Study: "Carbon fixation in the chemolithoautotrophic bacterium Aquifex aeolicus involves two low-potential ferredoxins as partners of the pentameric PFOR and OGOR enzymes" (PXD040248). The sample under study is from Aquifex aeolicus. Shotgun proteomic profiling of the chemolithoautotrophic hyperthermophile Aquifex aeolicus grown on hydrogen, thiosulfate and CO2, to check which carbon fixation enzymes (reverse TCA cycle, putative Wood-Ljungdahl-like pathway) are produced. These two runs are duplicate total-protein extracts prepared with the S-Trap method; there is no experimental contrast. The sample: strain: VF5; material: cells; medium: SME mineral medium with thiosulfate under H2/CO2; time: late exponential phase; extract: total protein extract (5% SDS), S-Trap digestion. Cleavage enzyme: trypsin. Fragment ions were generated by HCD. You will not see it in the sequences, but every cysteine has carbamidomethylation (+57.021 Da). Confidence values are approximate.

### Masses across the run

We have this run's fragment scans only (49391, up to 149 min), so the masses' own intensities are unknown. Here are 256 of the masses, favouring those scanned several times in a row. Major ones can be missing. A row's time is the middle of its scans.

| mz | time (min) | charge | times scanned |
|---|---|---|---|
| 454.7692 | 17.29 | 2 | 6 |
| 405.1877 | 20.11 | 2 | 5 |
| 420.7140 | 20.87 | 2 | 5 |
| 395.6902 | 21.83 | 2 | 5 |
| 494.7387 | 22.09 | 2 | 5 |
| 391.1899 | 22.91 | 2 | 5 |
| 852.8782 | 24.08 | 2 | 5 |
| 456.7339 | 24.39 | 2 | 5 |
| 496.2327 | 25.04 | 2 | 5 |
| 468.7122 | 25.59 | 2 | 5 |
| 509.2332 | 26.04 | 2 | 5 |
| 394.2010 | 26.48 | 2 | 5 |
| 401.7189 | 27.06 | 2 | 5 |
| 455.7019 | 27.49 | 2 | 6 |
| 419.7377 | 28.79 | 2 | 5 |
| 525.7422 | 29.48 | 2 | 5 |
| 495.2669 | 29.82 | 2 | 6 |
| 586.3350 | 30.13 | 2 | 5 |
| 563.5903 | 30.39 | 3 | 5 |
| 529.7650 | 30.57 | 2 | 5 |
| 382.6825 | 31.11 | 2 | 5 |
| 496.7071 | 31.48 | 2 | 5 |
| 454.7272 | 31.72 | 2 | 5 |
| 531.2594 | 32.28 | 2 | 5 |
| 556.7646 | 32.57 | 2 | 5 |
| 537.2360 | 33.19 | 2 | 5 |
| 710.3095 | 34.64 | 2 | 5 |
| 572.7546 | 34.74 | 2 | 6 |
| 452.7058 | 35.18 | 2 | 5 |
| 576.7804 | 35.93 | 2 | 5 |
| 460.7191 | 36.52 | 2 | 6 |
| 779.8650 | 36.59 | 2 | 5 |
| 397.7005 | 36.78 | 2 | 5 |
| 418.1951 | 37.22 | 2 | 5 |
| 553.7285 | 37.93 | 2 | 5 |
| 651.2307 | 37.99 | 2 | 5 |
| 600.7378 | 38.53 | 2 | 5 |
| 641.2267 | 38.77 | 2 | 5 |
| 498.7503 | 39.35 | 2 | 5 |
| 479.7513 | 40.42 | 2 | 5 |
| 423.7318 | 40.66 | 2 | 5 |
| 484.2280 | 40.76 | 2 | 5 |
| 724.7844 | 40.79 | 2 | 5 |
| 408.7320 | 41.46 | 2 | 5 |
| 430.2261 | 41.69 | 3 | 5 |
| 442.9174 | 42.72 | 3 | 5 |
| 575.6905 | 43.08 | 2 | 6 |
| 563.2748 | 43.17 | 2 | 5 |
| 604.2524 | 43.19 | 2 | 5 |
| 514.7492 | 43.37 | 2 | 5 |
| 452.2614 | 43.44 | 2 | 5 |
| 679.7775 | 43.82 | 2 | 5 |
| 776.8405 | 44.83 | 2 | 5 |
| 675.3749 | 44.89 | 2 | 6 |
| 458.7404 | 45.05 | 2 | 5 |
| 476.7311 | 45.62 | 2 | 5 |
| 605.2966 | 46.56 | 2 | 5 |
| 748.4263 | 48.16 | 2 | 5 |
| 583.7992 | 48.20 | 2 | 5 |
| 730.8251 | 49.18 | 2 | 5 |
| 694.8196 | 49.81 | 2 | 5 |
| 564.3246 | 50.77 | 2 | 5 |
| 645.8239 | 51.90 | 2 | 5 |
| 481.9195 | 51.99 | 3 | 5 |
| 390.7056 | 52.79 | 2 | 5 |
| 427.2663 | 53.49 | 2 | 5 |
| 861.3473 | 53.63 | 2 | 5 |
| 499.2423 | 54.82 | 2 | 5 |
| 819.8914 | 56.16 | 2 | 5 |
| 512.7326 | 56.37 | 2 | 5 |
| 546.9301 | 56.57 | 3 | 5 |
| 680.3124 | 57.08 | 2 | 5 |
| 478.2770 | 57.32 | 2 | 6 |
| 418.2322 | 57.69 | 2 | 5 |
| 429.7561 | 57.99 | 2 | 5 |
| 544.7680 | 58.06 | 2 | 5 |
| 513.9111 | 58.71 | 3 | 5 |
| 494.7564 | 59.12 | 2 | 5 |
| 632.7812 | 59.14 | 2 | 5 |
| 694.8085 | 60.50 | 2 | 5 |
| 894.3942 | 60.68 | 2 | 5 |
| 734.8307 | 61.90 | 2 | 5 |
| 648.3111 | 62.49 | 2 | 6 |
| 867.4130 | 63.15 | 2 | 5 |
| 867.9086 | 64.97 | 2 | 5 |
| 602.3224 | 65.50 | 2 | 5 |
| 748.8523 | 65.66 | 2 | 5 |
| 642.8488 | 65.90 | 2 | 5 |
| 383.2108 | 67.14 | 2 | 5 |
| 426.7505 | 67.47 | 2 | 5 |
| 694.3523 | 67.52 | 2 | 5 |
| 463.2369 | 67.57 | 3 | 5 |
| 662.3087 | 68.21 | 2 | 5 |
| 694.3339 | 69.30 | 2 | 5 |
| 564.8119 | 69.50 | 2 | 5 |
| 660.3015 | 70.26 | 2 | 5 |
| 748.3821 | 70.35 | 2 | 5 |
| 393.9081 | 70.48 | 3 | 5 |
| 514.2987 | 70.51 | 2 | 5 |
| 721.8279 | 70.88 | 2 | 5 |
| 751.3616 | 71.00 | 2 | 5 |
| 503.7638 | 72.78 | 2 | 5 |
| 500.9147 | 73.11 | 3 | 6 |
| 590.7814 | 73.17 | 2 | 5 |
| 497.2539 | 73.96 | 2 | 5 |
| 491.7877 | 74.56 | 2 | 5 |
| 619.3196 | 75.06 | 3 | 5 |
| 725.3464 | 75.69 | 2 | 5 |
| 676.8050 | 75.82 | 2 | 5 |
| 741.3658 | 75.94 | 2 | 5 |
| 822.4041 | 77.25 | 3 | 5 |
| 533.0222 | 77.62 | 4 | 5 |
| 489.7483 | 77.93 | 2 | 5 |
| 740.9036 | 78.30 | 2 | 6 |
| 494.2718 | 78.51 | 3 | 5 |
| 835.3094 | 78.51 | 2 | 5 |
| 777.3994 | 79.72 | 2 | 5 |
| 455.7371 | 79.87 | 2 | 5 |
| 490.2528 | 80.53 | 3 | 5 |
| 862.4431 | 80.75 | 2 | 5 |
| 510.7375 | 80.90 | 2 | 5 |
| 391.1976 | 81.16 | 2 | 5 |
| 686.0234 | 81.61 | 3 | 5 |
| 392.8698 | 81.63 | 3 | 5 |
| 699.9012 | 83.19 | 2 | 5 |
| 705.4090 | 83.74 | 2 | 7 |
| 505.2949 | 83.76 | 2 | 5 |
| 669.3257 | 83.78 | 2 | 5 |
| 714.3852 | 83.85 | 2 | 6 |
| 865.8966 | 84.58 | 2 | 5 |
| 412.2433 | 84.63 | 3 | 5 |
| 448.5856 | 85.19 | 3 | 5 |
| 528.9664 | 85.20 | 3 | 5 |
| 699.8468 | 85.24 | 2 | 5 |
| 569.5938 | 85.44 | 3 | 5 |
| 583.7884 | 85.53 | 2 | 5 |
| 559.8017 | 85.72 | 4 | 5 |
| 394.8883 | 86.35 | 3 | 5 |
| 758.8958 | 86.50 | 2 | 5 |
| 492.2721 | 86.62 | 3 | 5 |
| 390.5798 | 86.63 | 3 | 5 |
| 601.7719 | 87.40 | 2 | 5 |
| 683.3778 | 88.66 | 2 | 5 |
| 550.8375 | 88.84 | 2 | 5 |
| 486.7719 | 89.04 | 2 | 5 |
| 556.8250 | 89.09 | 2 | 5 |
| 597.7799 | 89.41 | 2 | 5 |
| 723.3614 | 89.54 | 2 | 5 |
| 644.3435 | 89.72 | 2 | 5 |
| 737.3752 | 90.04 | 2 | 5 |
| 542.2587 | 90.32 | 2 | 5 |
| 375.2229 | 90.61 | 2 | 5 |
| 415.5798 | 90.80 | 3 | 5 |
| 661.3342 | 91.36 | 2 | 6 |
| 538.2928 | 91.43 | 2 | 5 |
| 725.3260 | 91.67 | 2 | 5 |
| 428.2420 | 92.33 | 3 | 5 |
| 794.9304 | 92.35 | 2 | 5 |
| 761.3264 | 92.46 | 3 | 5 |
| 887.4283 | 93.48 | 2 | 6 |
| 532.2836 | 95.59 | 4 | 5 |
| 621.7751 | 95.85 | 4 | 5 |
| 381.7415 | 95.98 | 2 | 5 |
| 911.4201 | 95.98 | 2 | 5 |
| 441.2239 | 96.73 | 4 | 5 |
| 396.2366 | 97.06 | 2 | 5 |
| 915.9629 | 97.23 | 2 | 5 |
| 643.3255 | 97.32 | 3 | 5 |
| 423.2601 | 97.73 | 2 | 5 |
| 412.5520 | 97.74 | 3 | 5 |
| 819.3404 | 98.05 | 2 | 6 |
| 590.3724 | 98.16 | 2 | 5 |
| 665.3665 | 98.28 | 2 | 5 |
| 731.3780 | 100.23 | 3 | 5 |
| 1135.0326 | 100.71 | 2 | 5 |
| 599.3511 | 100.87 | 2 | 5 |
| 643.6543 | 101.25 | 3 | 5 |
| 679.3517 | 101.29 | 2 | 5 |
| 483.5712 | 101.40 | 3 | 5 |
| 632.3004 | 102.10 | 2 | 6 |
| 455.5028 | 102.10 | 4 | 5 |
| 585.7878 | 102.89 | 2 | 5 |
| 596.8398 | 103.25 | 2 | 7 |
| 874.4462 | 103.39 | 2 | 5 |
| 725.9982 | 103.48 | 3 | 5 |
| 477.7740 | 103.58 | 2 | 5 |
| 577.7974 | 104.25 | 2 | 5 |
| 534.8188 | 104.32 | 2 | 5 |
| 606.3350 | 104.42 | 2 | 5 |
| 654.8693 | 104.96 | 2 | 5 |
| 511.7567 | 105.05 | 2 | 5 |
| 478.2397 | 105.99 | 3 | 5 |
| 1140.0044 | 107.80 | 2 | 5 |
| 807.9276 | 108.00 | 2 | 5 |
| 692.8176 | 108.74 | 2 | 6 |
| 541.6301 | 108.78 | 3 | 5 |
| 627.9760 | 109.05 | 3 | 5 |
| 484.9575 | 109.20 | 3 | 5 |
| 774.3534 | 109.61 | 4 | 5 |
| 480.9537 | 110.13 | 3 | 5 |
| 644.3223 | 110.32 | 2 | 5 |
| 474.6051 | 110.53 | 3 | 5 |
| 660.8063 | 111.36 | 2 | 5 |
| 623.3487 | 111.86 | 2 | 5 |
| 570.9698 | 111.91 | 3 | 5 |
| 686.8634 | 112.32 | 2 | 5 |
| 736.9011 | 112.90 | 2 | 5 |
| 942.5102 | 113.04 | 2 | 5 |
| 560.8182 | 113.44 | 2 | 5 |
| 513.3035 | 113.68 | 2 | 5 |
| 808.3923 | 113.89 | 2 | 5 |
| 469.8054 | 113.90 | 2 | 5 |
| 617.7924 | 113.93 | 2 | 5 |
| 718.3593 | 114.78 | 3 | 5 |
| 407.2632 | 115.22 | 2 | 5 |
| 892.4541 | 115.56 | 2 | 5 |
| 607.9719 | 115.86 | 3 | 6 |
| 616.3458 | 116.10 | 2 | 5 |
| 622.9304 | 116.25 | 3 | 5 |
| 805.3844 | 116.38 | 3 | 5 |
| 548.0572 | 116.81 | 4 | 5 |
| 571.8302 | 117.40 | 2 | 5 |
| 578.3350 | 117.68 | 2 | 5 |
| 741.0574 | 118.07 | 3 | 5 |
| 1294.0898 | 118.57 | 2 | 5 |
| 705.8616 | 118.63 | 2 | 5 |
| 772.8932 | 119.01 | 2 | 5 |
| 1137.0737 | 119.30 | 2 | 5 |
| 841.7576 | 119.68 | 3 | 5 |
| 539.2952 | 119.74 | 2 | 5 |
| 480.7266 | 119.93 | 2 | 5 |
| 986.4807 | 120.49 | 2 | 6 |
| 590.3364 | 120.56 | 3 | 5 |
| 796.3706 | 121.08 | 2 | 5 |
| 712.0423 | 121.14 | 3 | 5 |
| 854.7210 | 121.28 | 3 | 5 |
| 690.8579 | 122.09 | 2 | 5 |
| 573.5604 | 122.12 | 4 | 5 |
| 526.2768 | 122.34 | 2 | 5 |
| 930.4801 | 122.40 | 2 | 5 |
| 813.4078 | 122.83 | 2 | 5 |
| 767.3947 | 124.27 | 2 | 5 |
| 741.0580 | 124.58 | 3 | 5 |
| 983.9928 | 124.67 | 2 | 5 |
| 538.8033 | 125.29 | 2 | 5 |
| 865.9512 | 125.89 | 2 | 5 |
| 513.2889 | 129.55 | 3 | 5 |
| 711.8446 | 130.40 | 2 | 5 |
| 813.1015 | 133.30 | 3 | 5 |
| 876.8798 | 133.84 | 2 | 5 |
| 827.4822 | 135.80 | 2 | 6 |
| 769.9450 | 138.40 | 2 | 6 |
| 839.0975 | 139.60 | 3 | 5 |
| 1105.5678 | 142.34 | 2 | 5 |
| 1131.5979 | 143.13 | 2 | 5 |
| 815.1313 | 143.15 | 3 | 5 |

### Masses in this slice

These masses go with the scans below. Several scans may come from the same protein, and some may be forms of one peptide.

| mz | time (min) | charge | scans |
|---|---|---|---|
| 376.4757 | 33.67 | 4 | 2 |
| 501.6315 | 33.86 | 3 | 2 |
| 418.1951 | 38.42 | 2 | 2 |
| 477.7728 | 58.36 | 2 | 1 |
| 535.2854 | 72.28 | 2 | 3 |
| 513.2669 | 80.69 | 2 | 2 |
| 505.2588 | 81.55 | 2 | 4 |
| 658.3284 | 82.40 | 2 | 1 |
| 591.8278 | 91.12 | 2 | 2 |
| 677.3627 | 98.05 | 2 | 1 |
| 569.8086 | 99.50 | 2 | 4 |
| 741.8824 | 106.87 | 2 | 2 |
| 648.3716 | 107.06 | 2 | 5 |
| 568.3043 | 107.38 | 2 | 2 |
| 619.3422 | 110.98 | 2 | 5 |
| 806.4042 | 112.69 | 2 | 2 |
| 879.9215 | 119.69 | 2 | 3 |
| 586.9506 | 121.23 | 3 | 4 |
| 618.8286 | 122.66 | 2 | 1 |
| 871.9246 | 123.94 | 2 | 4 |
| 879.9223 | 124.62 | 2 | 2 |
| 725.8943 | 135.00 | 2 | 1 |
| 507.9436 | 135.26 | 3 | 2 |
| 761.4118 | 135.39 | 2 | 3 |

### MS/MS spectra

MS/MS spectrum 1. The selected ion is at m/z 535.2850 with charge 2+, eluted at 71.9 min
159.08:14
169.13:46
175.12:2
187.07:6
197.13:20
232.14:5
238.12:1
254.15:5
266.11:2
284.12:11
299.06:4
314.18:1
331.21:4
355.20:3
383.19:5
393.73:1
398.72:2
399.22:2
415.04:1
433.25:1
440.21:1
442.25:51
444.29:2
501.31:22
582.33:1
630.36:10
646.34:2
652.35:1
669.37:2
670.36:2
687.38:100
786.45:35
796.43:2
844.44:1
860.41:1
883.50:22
Proposed sequence: DAPVGEGLVGR, firm
Protein: ATP synthase subunit alpha (atpA, O66907)
Ions assigned:
ion	m/z
y7	687.38
y9^2	442.25
PV-CO internal	169.13
y8	786.45
y5	501.31
y9	883.50
PV internal	197.13
a2	159.08
b3	284.12
y6	630.36
b2	187.07
b4	383.19
y2	232.14
PVG internal	254.15
y3	331.21
a4	355.20
y4	444.29
y1	175.12
b3-H2O	266.11
EGLV internal	399.22
y7-H2O	669.37
y9-H2O^2	433.25
b5	440.21
y8^2	393.73
y3-NH3	314.18

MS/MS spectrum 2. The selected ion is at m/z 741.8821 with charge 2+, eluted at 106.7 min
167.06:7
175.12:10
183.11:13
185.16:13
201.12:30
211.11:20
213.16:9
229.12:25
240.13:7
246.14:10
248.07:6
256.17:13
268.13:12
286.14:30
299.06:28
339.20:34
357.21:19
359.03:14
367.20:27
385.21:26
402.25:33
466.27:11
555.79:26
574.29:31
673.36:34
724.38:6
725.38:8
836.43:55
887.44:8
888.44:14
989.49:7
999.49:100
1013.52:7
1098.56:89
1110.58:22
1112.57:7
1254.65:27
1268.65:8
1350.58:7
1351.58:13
Proposed sequence: EVGVVYYVGDGVAR, firm
Protein: ATP synthase subunit alpha (atpA, O66907)
Ions assigned:
ion	m/z
y9	999.49
y10	1098.56
y8	836.43
y7	673.36
y4	402.25
y6	574.29
b3	286.14
a2	201.12
b4-H2O	367.20
y12	1254.65
b4	385.21
b2	229.12
b2-H2O	211.11
a4	357.21
VGV internal	256.17
b3-H2O	268.13
b5-H2O	466.27
y1	175.12

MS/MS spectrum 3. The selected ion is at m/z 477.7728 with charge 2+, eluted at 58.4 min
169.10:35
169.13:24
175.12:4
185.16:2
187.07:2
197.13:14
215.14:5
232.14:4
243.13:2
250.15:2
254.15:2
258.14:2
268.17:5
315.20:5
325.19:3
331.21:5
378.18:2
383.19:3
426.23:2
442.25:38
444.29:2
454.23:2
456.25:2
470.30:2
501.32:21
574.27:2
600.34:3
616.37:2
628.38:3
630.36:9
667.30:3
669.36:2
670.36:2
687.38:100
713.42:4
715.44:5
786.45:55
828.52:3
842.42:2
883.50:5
Relative to scan 1, this peptide measures about 115.02 Da lighter. The peaks in common include that scan's y3, y4, y5, y6, y7, y8, y9 and y9^2. Moved by the same mass: scan 1's b3 to 169.10 (b2 here), b4 to 268.17 (b3 here), b5 to 325.19 (b4 here).
Proposed sequence: APVGEGLVGR, firm
Protein: ATP synthase subunit alpha (atpA, O66907)
Ions assigned:
ion	m/z
y7	687.38
y8	786.45
y9^2	442.25
b2	169.10
PV-CO internal	169.13
y5	501.32
PV internal	197.13
y6	630.36
y9	883.50
b3	268.17
y3	331.21
y2	232.14
y1	175.12
b4	325.19
PVGE internal	383.19
PVG internal	254.15
y4	444.29
y7-NH3	670.36
b5	454.23
y7-H2O	669.36
b3-H2O	250.15
a5	426.23
GE internal	187.07

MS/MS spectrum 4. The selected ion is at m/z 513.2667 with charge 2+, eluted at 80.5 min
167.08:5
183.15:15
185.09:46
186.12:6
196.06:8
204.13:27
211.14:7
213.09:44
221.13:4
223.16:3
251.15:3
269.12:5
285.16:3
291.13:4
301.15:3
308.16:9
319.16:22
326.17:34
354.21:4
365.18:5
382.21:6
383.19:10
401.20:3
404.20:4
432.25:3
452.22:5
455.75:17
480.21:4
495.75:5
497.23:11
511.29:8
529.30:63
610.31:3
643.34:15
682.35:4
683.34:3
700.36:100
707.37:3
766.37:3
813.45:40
Proposed sequence: DPLGNPLDGK, firm
Protein: ATP synthase subunit alpha (atpA, O66907)
Ions assigned:
ion	m/z
y7	700.36
y5	529.30
a2	185.09
b2	213.09
y8	813.45
b3	326.17
y2	204.13
y3	319.16
y9^2	455.75
y6	643.34
PL-CO internal	183.15
b5	497.23
b4	383.19
b3-H2O	308.16
y5-H2O	511.29
PL internal	211.14
PLGN internal	382.21
y2-H2O	186.12
GNP internal	269.12
b4-H2O	365.18
b5-NH3	480.21
y7-H2O	682.35
b7	707.37
y4	432.25
y3-H2O	301.15
y7-NH3	683.34
LGN internal	285.16

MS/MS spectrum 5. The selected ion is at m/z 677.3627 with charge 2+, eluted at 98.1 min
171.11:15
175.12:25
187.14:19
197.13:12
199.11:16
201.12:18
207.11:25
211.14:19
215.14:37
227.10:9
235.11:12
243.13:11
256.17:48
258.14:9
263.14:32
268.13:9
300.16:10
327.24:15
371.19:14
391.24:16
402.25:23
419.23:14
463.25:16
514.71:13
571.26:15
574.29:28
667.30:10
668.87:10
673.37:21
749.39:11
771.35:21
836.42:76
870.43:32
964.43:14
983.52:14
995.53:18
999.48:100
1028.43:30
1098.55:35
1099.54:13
Relative to scan 2, the neutral mass is about 129.04 Da lighter. Recurring here: that scan's y1, y4, y6, y8, y9 and y10. Moved by the same mass: scan 2's b4 to 256.17 (b3 here).
Proposed sequence: VGVVYYVGDGVAR, firm
Protein: ATP synthase subunit alpha (atpA, O66907)
Ions assigned:
ion	m/z
y9	999.48
y8	836.42
b3	256.17
y10	1098.55
VY internal	263.14
y6	574.29
y1	175.12
y4	402.25
VA internal	171.11
GVVY internal	419.23

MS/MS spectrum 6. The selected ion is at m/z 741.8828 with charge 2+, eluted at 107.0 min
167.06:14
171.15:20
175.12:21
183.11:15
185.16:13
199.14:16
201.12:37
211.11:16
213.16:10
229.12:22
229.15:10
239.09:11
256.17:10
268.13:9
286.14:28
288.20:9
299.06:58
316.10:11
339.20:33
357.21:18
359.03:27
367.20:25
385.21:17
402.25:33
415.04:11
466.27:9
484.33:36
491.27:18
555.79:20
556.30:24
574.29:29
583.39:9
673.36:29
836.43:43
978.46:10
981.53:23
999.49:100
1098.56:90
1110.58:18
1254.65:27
The same precursor as scan 2 and at about the same time. The peaks in common include scan 2's y1, y4, y6, y7, y8, y9, y10 and y12.
Proposed sequence: EVGVVYYVGDGVAR, firm
Protein: ATP synthase subunit alpha (atpA, O66907)
Ions assigned:
ion	m/z
y9	999.49
y10	1098.56
y8	836.43
a2	201.12
y4	402.25
y7	673.36
y6	574.29
b3	286.14
y12	1254.65
b4-H2O	367.20
b2	229.12
y1	175.12
VV-CO internal	171.15
a4	357.21
b4	385.21
VV internal	199.14
b2-H2O	211.11
VGV internal	256.17
b3-H2O	268.13
b5-H2O	466.27

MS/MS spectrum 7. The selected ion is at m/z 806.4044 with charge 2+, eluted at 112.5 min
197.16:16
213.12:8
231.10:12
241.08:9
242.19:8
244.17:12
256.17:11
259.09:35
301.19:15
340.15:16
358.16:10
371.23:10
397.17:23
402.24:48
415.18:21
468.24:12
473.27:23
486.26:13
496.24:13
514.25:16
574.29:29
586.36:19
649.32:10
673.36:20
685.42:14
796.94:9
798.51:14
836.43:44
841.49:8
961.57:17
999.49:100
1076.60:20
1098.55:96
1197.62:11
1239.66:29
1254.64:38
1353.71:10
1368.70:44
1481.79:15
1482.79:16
Against scan 6, the neutral mass is about 129.04 Da heavier. Shared peaks include scan 6's y4, y6, y7, y8, y9, y10 and y12. Moved by the same mass: scan 6's b2 to 358.16 (b3 here), b3 to 415.18 (b4 here), b4 to 514.25 (b5 here).
Proposed sequence: EEVGVVYYVGDGVAR, firm
Protein: ATP synthase subunit alpha (atpA, O66907)
Ions assigned:
ion	m/z
y9	999.49
y10	1098.55
y4	402.24
y8	836.43
y12	1254.64
b2	259.09
y6	574.29
b4-H2O	397.17
b4	415.18
y7	673.36
b3-H2O	340.15
b5	514.25
b5-H2O	496.24
a5	486.26
a2	231.10
VGV internal	256.17
y11	1197.62
b3	358.16
y13	1353.71
b2-H2O	241.08

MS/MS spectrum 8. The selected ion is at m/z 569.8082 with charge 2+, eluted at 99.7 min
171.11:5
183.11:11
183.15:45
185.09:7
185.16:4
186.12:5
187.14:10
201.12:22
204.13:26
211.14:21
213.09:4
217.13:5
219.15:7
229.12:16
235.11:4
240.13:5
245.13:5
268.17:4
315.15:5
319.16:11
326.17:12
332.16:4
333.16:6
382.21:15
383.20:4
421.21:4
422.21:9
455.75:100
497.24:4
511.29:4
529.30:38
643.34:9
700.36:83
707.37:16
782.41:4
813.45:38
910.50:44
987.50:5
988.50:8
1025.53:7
Relative to scan 4, the neutral mass is about 113.08 Da heavier. Shared peaks include scan 4's y2, y3, y5, y6, y7, y8 and y9^2. Moved by the same mass: scan 4's b2 to 326.17 (b3 here).
Proposed sequence: IDPLGNPLDGK, firm
Protein: ATP synthase subunit alpha (atpA, O66907)
Ions assigned:
ion	m/z
y9^2	455.75
y7	700.36
PL-CO internal	183.15
y9	910.50
y5	529.30
y8	813.45
y2	204.13
a2	201.12
PL internal	211.14
b2	229.12
b7	707.37
PLGN internal	382.21
b3	326.17
y3	319.16
y6	643.34
DP-CO internal	185.09
y10	1025.53
y2-H2O	186.12
LG internal	171.11
DP internal	213.09
PLG internal	268.17
y5-H2O	511.29

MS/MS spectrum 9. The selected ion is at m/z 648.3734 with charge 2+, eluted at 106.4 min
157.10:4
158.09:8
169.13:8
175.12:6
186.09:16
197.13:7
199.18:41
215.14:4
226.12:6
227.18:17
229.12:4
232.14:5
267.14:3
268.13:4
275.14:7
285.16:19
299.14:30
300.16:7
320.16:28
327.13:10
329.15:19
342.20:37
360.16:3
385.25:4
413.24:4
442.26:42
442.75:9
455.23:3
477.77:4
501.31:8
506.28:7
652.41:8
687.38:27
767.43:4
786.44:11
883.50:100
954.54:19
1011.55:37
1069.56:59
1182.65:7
Against scan 1, this peptide measures about 226.18 Da heavier. The peaks in common include that scan's y1, y2, y5, y7, y8 and y9. Shifted by that mass: that scan's b2 to 413.24 (b4 here).
Proposed sequence: ILDAPVGEGLVGR, good
Protein: ATP synthase subunit alpha (atpA, O66907)
Ions assigned:
ion	m/z
y9	883.50
y11	1069.56
a2	199.18
b3	342.20
y7	687.38
y10	954.54
b2	227.18
y8	786.44
y1-NH3	158.09
y5	501.31
PV-CO internal	169.13
LDA internal	300.16
y12	1182.65
PV internal	197.13
y1	175.12
y2	232.14
LD internal	229.12
a4	385.25
b4	413.24
VG internal	157.10
y10^2	477.77

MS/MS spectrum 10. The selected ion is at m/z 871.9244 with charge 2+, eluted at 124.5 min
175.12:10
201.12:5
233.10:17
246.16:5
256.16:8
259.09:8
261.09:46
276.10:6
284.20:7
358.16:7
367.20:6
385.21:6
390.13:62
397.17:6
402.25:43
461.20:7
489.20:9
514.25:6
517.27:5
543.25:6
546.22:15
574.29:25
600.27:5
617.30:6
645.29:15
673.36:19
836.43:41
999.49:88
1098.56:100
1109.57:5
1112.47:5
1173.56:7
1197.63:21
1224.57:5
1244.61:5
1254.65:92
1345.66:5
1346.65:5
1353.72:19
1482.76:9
Compared with scan 7, the neutral mass is about 131.04 Da heavier. Shared peaks include that scan's y6, y7, y8, y9, y10, y11, y12 and y13. Moved by the same mass: scan 7's b2 to 390.13 (b3 here), b3 to 489.20 (b4 here), b4 to 546.22 (b5 here), b5 to 645.29 (b6 here).
Proposed sequence: MEEVGVVYYVGDGVAR, firm
Protein: ATP synthase subunit alpha (atpA, O66907)
Ions assigned:
ion	m/z
y10	1098.56
y12	1254.65
y9	999.49
b3	390.13
b2	261.09
y4	402.25
y8	836.43
y6	574.29
y11	1197.63
y7	673.36
y13	1353.72
a2	233.10
b6	645.29
b5	546.22
y1	175.12
b4	489.20
y14	1482.76
EE internal	259.09
VGV internal	256.16
EEV internal	358.16
a4	461.20
a6	617.30
EVGV internal	385.21
y2	246.16
y5	517.27

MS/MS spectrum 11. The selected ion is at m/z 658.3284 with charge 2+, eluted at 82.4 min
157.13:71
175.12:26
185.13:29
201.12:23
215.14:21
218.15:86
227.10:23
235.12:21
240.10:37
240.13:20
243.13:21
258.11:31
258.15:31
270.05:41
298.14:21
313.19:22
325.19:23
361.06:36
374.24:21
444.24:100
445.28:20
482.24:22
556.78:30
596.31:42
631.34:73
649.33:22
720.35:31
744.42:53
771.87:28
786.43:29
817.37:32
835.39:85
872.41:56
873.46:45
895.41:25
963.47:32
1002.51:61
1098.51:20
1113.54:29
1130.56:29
Proposed sequence: [Gln->pyro-Glu]-QQIKDFEPEAK, firm
Protein: ATP synthase subunit alpha (atpA, O66907)
Ions assigned:
ion	m/z
y4	444.24
y2	218.15
y7	835.39
b7	872.41
b5	596.31
b2	240.10
y8	963.47
y7-H2O	817.37
y6	720.35
EP internal	227.10
a3	325.19
y2-NH3	201.12
precursor-H2O^2	649.33
y8^2	482.24
PEA internal	298.14
b9	1098.51
Probable co-eluting peptide: AIQEELGEAGGIK/2 at m/z 657.85, with b2 185.13, b3 313.19, y4 374.24, y5 445.28, y7 631.34, y8 744.42, y9 873.46, y10 1002.51, y11 1130.56

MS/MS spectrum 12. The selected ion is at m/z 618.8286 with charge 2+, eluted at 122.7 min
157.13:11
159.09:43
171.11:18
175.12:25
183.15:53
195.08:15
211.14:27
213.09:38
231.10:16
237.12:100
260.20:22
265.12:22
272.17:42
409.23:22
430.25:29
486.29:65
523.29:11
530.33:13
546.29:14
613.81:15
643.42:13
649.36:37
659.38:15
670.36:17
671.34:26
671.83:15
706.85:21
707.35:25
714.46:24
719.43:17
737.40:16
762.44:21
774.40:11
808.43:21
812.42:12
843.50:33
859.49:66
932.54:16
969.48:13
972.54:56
Proposed sequence: TYEEALEILR, firm
Protein: ATP synthase subunit alpha (atpA, O66907)
Ions assigned:
ion	m/z
a2	237.12
y8	972.54
y7	843.50
y1	175.12
y6	714.46
b2	265.12
y5	643.42
y4	530.33

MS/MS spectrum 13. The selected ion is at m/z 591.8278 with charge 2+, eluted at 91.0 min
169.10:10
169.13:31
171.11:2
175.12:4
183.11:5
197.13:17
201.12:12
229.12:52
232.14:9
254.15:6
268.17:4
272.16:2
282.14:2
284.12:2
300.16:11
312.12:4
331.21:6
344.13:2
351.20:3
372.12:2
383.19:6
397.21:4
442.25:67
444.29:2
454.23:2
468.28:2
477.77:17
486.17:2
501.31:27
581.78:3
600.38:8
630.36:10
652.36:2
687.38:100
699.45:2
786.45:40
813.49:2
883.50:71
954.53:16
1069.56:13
Compared with scan 1, this peptide measures about 113.09 Da heavier. The peaks in common include that scan's y3, y4, y5, y6, y7, y8, y9 and y9^2. Moved by the same mass: scan 1's b2 to 300.16 (b3 here), b3 to 397.21 (b4 here).
Proposed sequence: LDAPVGEGLVGR, firm
Protein: ATP synthase subunit alpha (atpA, O66907)
Ions assigned:
ion	m/z
y7	687.38
y9	883.50
y9^2	442.25
b2	229.12
y8	786.45
PV-CO internal	169.13
y5	501.31
y10^2	477.77
PV internal	197.13
y10	954.53
y11	1069.56
a2	201.12
b3	300.16
y6	630.36
AP internal	169.10
y2	232.14
y3	331.21
DAPV internal	383.19
PVG internal	254.15
APV internal	268.17
b4	397.21
y1	175.12
y4	444.29
a3	272.16
b3-H2O	282.14
GL internal	171.11
DAP internal	284.12

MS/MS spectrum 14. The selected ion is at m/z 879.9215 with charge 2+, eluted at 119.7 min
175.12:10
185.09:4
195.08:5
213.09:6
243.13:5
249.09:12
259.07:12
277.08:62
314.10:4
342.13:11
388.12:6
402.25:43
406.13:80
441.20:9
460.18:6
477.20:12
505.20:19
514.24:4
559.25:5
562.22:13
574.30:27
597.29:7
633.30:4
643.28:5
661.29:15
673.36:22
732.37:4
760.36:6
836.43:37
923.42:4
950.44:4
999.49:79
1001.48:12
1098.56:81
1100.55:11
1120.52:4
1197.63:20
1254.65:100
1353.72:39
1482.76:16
Relative to scan 10, this peptide measures about 15.99 Da heavier. The peaks in common include that scan's y7, y8, y9, y10, y11, y12, y13 and y14. Moved by the same mass: that scan's b2 to 277.08, b3 to 406.13, b4 to 505.20, b5 to 562.22, b6 to 661.29.
Proposed sequence: M[Oxidation]EEVGVVYYVGDGVAR, firm
Protein: ATP synthase subunit alpha (atpA, O66907)
Ions assigned:
ion	m/z
y12	1254.65
y10	1098.56
b3	406.13
y9	999.49
b2	277.08
y4	402.25
y13	1353.72
y8	836.43
y6	574.30
y7	673.36
y11	1197.63
b4	505.20
y14	1482.76
b6	661.29
b5	562.22
a2	249.09
a4	477.20
b2-H2O	259.07
b3-CH4SO	342.13
y1	175.12
b4-CH4SO	441.20
b7	760.36
b3-H2O	388.12
b2-CH4SO	213.09
b6-H2O	643.28
a6	633.30
b8	923.42

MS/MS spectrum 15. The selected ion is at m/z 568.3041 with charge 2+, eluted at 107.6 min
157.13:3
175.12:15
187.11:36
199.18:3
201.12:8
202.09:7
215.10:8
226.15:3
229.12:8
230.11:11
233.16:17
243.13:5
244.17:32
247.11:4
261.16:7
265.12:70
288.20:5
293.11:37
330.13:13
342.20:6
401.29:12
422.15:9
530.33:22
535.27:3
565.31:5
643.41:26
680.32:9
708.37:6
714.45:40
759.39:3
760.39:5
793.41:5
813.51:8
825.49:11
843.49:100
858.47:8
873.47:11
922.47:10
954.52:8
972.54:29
Compared with scan 12, this peptide measures about 101.05 Da lighter. The peaks in common include scan 12's y1, y4, y5, y6, y7 and y8.
Proposed sequence: YEEALEILR, firm
Protein: ATP synthase subunit alpha (atpA, O66907)
Ions assigned:
ion	m/z
y7	843.49
a2	265.12
y6	714.45
b2	293.11
y8	972.54
y5	643.41
y4	530.33
y1	175.12
EEA internal	330.13
y3	401.29
y7-H2O	825.49
b3	422.15
y8-H2O	954.52
y2	288.20
LE internal	243.13

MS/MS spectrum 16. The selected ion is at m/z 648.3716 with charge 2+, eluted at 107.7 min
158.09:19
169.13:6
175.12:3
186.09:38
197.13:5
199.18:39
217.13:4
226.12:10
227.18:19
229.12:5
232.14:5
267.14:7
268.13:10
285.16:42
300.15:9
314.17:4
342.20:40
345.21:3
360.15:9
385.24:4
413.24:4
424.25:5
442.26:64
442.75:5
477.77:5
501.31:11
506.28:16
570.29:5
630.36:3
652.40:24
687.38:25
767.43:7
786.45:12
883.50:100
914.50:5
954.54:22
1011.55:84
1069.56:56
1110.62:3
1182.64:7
Same precursor as scan 9. The peaks in common include scan 9's y5, y7, y8, y9, y10, y10^2, y11 and y12.
Proposed sequence: ILDAPVGEGLVGR, firm
Protein: ATP synthase subunit alpha (atpA, O66907)
Ions assigned:
ion	m/z
y9	883.50
y11	1069.56
b3	342.20
a2	199.18
y7	687.38
y10	954.54
y1-NH3	158.09
b2	227.18
y8	786.45
y5	501.31
LDA internal	300.15
y12	1182.64
PV-CO internal	169.13
LD internal	229.12
y10^2	477.77
y2	232.14
PV internal	197.13
b4	413.24
a4	385.24
y1	175.12
y6	630.36
Probable co-eluting peptide: NAVPFDPLPPTK/2 at m/z 648.35, with b2 186.09, b3 285.16, y3 345.21, y4 442.26, y6 652.40, y7 767.43, y8 914.50, y9 1011.55, y10 1110.62

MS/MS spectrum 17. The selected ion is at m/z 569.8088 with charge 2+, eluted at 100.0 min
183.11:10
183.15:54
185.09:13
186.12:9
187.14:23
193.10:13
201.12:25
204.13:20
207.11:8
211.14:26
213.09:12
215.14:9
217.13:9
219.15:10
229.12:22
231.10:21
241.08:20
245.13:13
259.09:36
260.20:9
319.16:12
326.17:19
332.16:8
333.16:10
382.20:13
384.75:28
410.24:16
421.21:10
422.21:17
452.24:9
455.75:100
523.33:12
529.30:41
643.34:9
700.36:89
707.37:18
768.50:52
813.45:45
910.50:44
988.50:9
Same precursor as scan 8 and at about the same time. Recurring here: that scan's y2, y3, y5, y6, y7, y8, y9 and y9^2.
Proposed sequence: IDPLGNPLDGK, firm
Protein: ATP synthase subunit alpha (atpA, O66907)
Ions assigned:
ion	m/z
y9^2	455.75
y7	700.36
PL-CO internal	183.15
y8	813.45
y9	910.50
y5	529.30
PL internal	211.14
a2	201.12
b2	229.12
y2	204.13
b3	326.17
b7	707.37
DP-CO internal	185.09
y3	319.16
DP internal	213.09
y6	643.34
y2-H2O	186.12

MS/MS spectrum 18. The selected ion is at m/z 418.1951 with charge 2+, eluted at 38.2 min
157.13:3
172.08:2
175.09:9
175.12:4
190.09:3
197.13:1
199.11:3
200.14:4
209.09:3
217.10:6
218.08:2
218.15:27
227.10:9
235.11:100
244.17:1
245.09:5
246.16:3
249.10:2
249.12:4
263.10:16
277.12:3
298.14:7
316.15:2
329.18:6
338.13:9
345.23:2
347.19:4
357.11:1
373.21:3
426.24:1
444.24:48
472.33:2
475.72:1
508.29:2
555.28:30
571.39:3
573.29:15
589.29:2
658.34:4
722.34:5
Proposed sequence: DFEPEAK, firm
Protein: ATP synthase subunit alpha (atpA, O66907)
Ions assigned:
ion	m/z
a2	235.11
y4	444.24
y5-H2O	555.28
y2	218.15
b2	263.10
y5	573.29
EP internal	227.10
PEA internal	298.14
y3-H2O	329.18
b2-H2O	245.09
FE-CO internal	249.12
y3	347.19
y2-H2O	200.14
EP-CO internal	199.11
EP-H2O internal	209.09
FE internal	277.12
y4-H2O	426.24

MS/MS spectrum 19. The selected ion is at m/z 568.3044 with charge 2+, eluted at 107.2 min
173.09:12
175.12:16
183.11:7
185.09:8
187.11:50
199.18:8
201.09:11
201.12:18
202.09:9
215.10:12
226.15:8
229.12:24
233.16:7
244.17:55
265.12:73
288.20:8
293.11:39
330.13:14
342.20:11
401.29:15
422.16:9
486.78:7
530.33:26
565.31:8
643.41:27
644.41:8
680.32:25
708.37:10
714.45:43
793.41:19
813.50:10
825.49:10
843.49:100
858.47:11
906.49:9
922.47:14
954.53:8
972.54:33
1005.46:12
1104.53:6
The same precursor as scan 15 and at about the same time. Shared peaks include scan 15's y1, y2, y3, y4, y5, y6, y7 and y8.
Proposed sequence: YEEALEILR, firm
Protein: ATP synthase subunit alpha (atpA, O66907)
Ions assigned:
ion	m/z
y7	843.49
a2	265.12
y6	714.45
b2	293.11
y8	972.54
y5	643.41
y4	530.33
y1	175.12
y3	401.29
EEA internal	330.13
EA-CO internal	173.09
EA internal	201.09
y7-H2O	825.49
b3	422.16
y8-H2O	954.53
y2	288.20
y8^2	486.78

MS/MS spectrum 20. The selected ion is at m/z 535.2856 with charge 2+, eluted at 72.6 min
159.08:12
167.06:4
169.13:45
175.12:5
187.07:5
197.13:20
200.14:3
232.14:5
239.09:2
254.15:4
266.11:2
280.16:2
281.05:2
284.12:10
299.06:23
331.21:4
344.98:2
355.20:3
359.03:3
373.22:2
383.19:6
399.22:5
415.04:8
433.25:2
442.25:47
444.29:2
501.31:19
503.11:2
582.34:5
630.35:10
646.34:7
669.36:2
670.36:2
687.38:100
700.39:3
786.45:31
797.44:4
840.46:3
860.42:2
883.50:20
Same precursor as scan 1. Recurring here: scan 1's y3, y4, y5, y6, y7, y8, y9 and y9^2.
Proposed sequence: DAPVGEGLVGR, firm
Protein: ATP synthase subunit alpha (atpA, O66907)
Ions assigned:
ion	m/z
y7	687.38
y9^2	442.25
PV-CO internal	169.13
y8	786.45
PV internal	197.13
y9	883.50
y5	501.31
a2	159.08
b3	284.12
y6	630.35
b4	383.19
b2	187.07
y1	175.12
y2	232.14
EGLV internal	399.22
PVG internal	254.15
y3	331.21
a4	355.20
y4	444.29
y7-H2O	669.36
b3-H2O	266.11
y7-NH3	670.36
y9-H2O^2	433.25

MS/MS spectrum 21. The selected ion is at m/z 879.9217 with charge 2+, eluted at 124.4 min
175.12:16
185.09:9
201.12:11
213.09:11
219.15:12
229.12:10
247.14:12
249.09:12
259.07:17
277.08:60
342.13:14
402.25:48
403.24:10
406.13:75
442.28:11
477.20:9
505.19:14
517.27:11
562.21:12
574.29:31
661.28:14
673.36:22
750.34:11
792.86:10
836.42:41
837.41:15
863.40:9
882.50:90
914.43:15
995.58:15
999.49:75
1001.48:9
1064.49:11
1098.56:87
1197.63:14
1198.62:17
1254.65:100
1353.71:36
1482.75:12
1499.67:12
The same precursor as scan 14, but 5 min later. Shared peaks include that scan's y7, y8, y9, y10, y11, y12, y13 and y14.
Proposed sequence: M[Oxidation]EEVGVVYYVGDGVAR, firm
Protein: ATP synthase subunit alpha (atpA, O66907)
Ions assigned:
ion	m/z
y12	1254.65
y10	1098.56
y9	999.49
b3	406.13
b2	277.08
y4	402.25
y8	836.42
y13	1353.71
y6	574.29
y7	673.36
b2-H2O	259.07
y1	175.12
y11	1197.63
b3-CH4SO	342.13
b4	505.19
b6	661.28
a2	249.09
b5	562.21
y14	1482.75
EV-CO internal	201.12
y5	517.27
b2-CH4SO	213.09
EV internal	229.12

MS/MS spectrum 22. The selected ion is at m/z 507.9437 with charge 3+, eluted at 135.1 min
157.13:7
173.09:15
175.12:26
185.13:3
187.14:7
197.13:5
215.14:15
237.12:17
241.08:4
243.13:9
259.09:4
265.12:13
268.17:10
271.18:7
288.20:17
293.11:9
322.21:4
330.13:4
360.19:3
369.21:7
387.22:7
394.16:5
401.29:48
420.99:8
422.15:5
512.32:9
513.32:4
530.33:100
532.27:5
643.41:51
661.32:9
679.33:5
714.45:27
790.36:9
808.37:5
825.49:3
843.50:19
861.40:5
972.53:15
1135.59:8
Against scan 12, the neutral mass is about 285.17 Da heavier. Shared peaks include scan 12's y1, y4, y5, y6, y7 and y8.
Proposed sequence: ATLTYEEALEILR, firm
Protein: ATP synthase subunit alpha (atpA, O66907)
Ions assigned:
ion	m/z
y4	530.33
y5	643.41
y3	401.29
y6	714.45
y1	175.12
y7	843.50
TY-CO internal	237.12
y2	288.20
TL internal	215.14
y8	972.53
b2	173.09
TY internal	265.12
b3-H2O	268.17
y4-H2O	512.32
YE internal	293.11
b6-H2O	661.32
b7-H2O	790.36
LE internal	243.13
y9	1135.59
AL-CO internal	157.13
TL-CO internal	187.14
y2-NH3	271.18
b4-H2O	369.21
b4	387.22
b8-H2O	861.40
b7	808.37
TL-H2O internal	197.13
YEE internal	422.15
TYE internal	394.16
b6	679.33
EE internal	259.09
EE-H2O internal	241.08
y5^2	322.21
EEA internal	330.13
AL internal	185.13
y7-H2O	825.49

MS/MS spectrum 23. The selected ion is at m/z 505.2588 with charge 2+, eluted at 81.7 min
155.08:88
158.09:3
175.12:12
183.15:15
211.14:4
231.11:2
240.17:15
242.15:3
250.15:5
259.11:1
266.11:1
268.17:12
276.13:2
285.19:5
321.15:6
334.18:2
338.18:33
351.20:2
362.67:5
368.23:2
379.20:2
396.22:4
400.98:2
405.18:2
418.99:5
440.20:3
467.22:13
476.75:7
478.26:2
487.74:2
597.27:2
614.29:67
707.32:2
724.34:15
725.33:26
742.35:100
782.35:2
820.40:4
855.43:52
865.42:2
Proposed sequence: GPIQFEYR, firm
Protein: ATP synthase subunit alpha (atpA, O66907)
Ions assigned:
ion	m/z
y5	742.35
b2	155.08
y4	614.29
y6	855.43
y2	338.18
y5-NH3	725.33
a3	240.17
PI-CO internal	183.15
y5-H2O	724.34
y3	467.22
b3	268.17
y1	175.12
y7^2	476.75
y2-NH3	321.15
b3-H2O	250.15
y5-H2O^2	362.67
PI internal	211.14
b4	396.22
IQ internal	242.15
y1-NH3	158.09
QFE internal	405.18
y4-NH3	597.27
b4-NH3	379.20
QF internal	276.13
a4	368.23

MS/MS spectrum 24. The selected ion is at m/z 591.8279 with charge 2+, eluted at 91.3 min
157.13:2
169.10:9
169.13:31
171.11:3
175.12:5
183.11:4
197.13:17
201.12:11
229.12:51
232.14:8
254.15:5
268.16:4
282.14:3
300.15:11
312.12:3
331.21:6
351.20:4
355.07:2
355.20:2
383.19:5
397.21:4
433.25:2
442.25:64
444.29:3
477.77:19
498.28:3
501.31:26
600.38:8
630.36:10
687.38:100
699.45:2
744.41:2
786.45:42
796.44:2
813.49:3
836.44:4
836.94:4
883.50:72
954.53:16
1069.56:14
The same precursor as scan 13 and at about the same time. Shared peaks include that scan's y6, y7, y8, y9, y9^2, y10, y10^2 and y11.
Proposed sequence: LDAPVGEGLVGR, firm
Protein: ATP synthase subunit alpha (atpA, O66907)
Ions assigned:
ion	m/z
y7	687.38
y9	883.50
y9^2	442.25
b2	229.12
y8	786.45
PV-CO internal	169.13
y5	501.31
y10^2	477.77
PV internal	197.13
y10	954.53
y11	1069.56
b3	300.15
a2	201.12
y6	630.36
AP internal	169.10
y2	232.14
y3	331.21
DAPV internal	383.19
PVG internal	254.15
y1	175.12
APV internal	268.16
b4	397.21
y4	444.29
GL internal	171.11
b3-H2O	282.14
y9-H2O^2	433.25

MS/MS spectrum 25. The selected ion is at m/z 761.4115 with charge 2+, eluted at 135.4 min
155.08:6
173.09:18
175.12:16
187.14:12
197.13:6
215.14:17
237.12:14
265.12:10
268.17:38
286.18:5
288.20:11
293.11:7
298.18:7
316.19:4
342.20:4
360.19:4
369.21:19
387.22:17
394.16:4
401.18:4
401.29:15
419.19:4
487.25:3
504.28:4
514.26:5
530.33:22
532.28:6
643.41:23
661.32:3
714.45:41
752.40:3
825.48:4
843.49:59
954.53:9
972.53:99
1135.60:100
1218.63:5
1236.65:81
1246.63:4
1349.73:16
The same neutral mass as scan 22, at another charge and at about the same time. The peaks in common include that scan's y2, y3, y4, y5, y6, y7, y8 and y9.
Proposed sequence: ATLTYEEALEILR, firm
Protein: ATP synthase subunit alpha (atpA, O66907)
Ions assigned:
ion	m/z
y9	1135.60
y8	972.53
y10	1236.65
y7	843.49
y6	714.45
b3-H2O	268.17
y5	643.41
y4	530.33
b4-H2O	369.21
b2	173.09
TL internal	215.14
b4	387.22
y1	175.12
y11	1349.73
y3	401.29
TY-CO internal	237.12
TL-CO internal	187.14
y2	288.20
TY internal	265.12
y8-H2O	954.53
TLT-H2O internal	298.18
YE internal	293.11
b5-H2O	532.28
b2-H2O	155.08
TL-H2O internal	197.13
y10-H2O	1218.63
b3	286.18
y7-H2O	825.48
TLT internal	316.19
TYE internal	394.16
b6-H2O	661.32
precursor-H2O^2	752.40

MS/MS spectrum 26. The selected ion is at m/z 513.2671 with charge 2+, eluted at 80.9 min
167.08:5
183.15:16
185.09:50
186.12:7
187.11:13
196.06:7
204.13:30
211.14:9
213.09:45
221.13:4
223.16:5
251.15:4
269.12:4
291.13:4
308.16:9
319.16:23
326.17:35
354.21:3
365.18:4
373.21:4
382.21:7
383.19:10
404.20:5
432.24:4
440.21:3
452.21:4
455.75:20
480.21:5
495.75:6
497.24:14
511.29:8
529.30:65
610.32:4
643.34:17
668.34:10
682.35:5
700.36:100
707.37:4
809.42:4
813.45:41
The same precursor as scan 4 and at about the same time. The peaks in common include that scan's y2, y3, y4, y5, y6, y7, y8 and y9^2.
Proposed sequence: DPLGNPLDGK, firm
Protein: ATP synthase subunit alpha (atpA, O66907)
Ions assigned:
ion	m/z
y7	700.36
y5	529.30
a2	185.09
b2	213.09
y8	813.45
b3	326.17
y2	204.13
y3	319.16
y9^2	455.75
y6	643.34
PL-CO internal	183.15
b5	497.24
y2-NH3	187.11
b4	383.19
PL internal	211.14
b3-H2O	308.16
y5-H2O	511.29
PLGN internal	382.21
y2-H2O	186.12
b5-NH3	480.21
y7-H2O	682.35
GNP internal	269.12
b4-H2O	365.18
b7	707.37
y4	432.24
NPLD internal	440.21

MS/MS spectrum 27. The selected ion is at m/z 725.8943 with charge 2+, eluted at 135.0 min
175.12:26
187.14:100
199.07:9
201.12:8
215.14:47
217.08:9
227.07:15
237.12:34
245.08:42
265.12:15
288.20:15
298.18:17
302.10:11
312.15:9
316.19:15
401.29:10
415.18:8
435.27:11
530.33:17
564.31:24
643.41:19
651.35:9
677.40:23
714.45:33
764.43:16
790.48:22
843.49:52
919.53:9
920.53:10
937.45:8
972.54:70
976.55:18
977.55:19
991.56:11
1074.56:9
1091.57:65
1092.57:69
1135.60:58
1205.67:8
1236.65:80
Relative to scan 25, the neutral mass is about 71.03 Da lighter. Shared peaks include that scan's y3, y4, y5, y6, y7, y8, y9 and y10. Moved by the same mass: scan 25's b3 to 215.14 (b2 here), b4 to 316.19 (b3 here).
Proposed sequence: TLTYEEALEILR, firm
Protein: ATP synthase subunit alpha (atpA, O66907)
Ions assigned:
ion	m/z
a2	187.14
y10	1236.65
y8	972.54
y9	1135.60
y7	843.49
b2	215.14
TY-CO internal	237.12
y6	714.45
y1	175.12
y5	643.41
y4	530.33
b3-H2O	298.18
TY internal	265.12
y2	288.20
b3	316.19
y3	401.29

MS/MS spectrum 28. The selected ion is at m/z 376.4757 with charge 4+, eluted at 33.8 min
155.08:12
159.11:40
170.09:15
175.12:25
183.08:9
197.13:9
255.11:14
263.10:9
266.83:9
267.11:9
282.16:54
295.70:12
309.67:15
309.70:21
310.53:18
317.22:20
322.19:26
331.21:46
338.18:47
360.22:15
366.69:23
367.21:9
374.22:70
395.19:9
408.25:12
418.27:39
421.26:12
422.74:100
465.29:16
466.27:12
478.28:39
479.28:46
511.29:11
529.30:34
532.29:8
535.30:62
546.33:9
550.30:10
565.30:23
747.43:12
Proposed sequence: RKPVHEPLQTGIK, firm
Protein: ATP synthase subunit alpha (atpA, O66907)
Ions assigned:
ion	m/z
b7^2	422.74
b6^2	374.22
b7^3	282.16
b8^2	479.28
y3^2	159.11
y4	418.27
y5-NH3	529.30
y3	317.22
b6	747.43
PV internal	197.13
y5	546.33
HE internal	267.11

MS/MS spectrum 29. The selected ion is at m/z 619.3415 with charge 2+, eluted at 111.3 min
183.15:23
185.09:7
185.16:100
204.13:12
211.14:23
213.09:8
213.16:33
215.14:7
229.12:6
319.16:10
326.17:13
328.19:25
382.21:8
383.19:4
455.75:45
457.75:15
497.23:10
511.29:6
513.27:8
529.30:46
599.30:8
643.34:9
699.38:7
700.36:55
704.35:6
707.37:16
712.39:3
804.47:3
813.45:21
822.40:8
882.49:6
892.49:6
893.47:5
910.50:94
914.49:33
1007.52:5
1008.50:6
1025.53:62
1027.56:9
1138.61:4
Against scan 17, this peptide measures about 99.07 Da heavier. The peaks in common include scan 17's y2, y3, y5, y6, y7, y8, y9 and y9^2. Shifted by that mass: scan 17's b2 to 328.19 (b3 here).
Proposed sequence: VIDPLGNPLDGK, firm
Protein: ATP synthase subunit alpha (atpA, O66907)
Ions assigned:
ion	m/z
a2	185.16
y9	910.50
y10	1025.53
y7	700.36
y5	529.30
y9^2	455.75
b2	213.16
b3	328.19
PL internal	211.14
PL-CO internal	183.15
y8	813.45
IDP internal	326.17
y2	204.13
y3	319.16
y6	643.34
PLGN internal	382.21
y10^2	513.27
DP internal	213.09
DP-CO internal	185.09
ID internal	229.12
y5-H2O	511.29
y10-NH3	1008.50
y9-H2O	892.49
y9-NH3	893.47
y10-H2O	1007.52
DPLG internal	383.19
y11	1138.61

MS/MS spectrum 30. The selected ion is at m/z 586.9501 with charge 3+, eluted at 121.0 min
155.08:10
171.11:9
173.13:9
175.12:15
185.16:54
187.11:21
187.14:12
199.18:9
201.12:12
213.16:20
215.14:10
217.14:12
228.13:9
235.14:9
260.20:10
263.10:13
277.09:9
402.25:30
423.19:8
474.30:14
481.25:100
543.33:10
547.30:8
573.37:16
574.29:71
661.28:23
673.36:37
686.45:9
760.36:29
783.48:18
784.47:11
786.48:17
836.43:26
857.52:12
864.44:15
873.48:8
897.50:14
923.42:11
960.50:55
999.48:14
Same neutral mass as scan 14, at another charge. The peaks in common include scan 14's b7, b8, y1, y4, y6, y7, y8 and y9.
Proposed sequence: M[Oxidation]EEVGVVYYVGDGVAR, firm
Protein: ATP synthase subunit alpha (atpA, O66907)
Ions assigned:
ion	m/z
y6	574.29
y7	673.36
y4	402.25
b7	760.36
y8	836.43
b6	661.28
y1	175.12
y9	999.48
b8	923.42
GVA internal	228.13
b2	277.09

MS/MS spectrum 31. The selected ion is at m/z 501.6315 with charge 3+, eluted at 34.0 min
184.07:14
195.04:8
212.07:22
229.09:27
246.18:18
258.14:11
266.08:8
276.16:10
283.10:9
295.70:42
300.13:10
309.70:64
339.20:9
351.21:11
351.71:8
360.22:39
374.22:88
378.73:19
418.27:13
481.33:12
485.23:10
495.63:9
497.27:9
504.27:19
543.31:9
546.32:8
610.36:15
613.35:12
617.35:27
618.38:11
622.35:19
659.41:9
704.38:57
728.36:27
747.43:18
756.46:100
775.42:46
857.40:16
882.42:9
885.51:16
The same neutral mass as scan 28, at another charge and at about the same time. Recurring here: scan 28's b6, b6^2, y4 and y5.
Proposed sequence: RKPVHEPLQTGIK, firm
Protein: ATP synthase subunit alpha (atpA, O66907)
Ions assigned:
ion	m/z
y7	756.46
b6^2	374.22
b5^2	309.70
y7^2	378.73
b11^2	622.35
b6	747.43
y8	885.51
PLQTGI internal	610.36
y4	418.27
b11-H2O^2	613.35
b4	481.33
b5	618.38
y6	659.41
PLQ internal	339.20
PLQTG internal	497.27
b9^2	543.31
precursor-H2O^3	495.63
y5	546.32

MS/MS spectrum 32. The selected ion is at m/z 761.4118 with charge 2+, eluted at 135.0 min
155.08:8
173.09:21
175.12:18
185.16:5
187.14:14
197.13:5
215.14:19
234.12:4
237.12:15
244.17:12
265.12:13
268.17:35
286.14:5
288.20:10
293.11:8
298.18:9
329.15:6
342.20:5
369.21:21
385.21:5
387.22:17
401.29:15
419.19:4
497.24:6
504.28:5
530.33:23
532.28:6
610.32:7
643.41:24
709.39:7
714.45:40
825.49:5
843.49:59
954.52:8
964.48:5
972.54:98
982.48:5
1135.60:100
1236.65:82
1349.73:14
Same neutral mass as scan 22, in a different charge state and at about the same time. Recurring here: that scan's y2, y3, y4, y5, y6, y7, y8 and y9.
Proposed sequence: ATLTYEEALEILR, firm
Protein: ATP synthase subunit alpha (atpA, O66907)
Ions assigned:
ion	m/z
y9	1135.60
y8	972.54
y10	1236.65
y7	843.49
y6	714.45
b3-H2O	268.17
y5	643.41
y4	530.33
b2	173.09
b4-H2O	369.21
TL internal	215.14
y1	175.12
b4	387.22
y3	401.29
TY-CO internal	237.12
TL-CO internal	187.14
y11	1349.73
TY internal	265.12
y2	288.20
y8-H2O	954.52
b2-H2O	155.08
YE internal	293.11
b5-H2O	532.28
TL-H2O internal	197.13
y7-H2O	825.49

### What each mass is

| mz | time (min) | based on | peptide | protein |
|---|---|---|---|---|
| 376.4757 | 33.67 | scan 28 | RKPVHEPLQTGIK | atpA |
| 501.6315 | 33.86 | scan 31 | RKPVHEPLQTGIK | atpA |
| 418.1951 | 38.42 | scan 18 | DFEPEAK | atpA |
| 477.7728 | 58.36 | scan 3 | APVGEGLVGR | atpA |
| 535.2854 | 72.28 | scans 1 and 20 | DAPVGEGLVGR | atpA |
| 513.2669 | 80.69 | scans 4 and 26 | DPLGNPLDGK | atpA |
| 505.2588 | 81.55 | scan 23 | GPIQFEYR | atpA |
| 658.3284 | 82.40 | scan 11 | [Gln->pyro-Glu]-QQIKDFEPEAK | atpA |
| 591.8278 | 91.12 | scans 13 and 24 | LDAPVGEGLVGR | atpA |
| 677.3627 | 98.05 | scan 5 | VGVVYYVGDGVAR | atpA |
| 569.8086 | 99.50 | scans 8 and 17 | IDPLGNPLDGK | atpA |
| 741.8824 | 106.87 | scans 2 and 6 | EVGVVYYVGDGVAR | atpA |
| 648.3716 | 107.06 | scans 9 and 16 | ILDAPVGEGLVGR | atpA |
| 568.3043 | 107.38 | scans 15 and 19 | YEEALEILR | atpA |
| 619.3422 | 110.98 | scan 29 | VIDPLGNPLDGK | atpA |
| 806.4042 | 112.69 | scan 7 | EEVGVVYYVGDGVAR | atpA |
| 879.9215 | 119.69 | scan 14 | M[Oxidation]EEVGVVYYVGDGVAR | atpA |
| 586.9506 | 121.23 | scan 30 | M[Oxidation]EEVGVVYYVGDGVAR | atpA |
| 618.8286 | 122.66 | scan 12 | TYEEALEILR | atpA |
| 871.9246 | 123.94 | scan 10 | MEEVGVVYYVGDGVAR | atpA |
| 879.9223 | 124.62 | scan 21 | M[Oxidation]EEVGVVYYVGDGVAR | atpA |
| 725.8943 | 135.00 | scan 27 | TLTYEEALEILR | atpA |
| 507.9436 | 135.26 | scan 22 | ATLTYEEALEILR | atpA |
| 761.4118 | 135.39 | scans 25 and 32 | ATLTYEEALEILR | atpA |

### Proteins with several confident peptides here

- Scans 1, 2, 3, 4, 5, 6, 7, 8, 9, 10, 11, 12, 13, 14, 15, 16, 17, 18, 19, 20, 21, 22, 23, 24, 25, 26, 27, 28, 29, 30, 31 and 32: 19 peptides of ATP synthase subunit alpha (atpA, O66907). These scans cover residues 2-41, 95-127 and 140-152 of its 503 residues.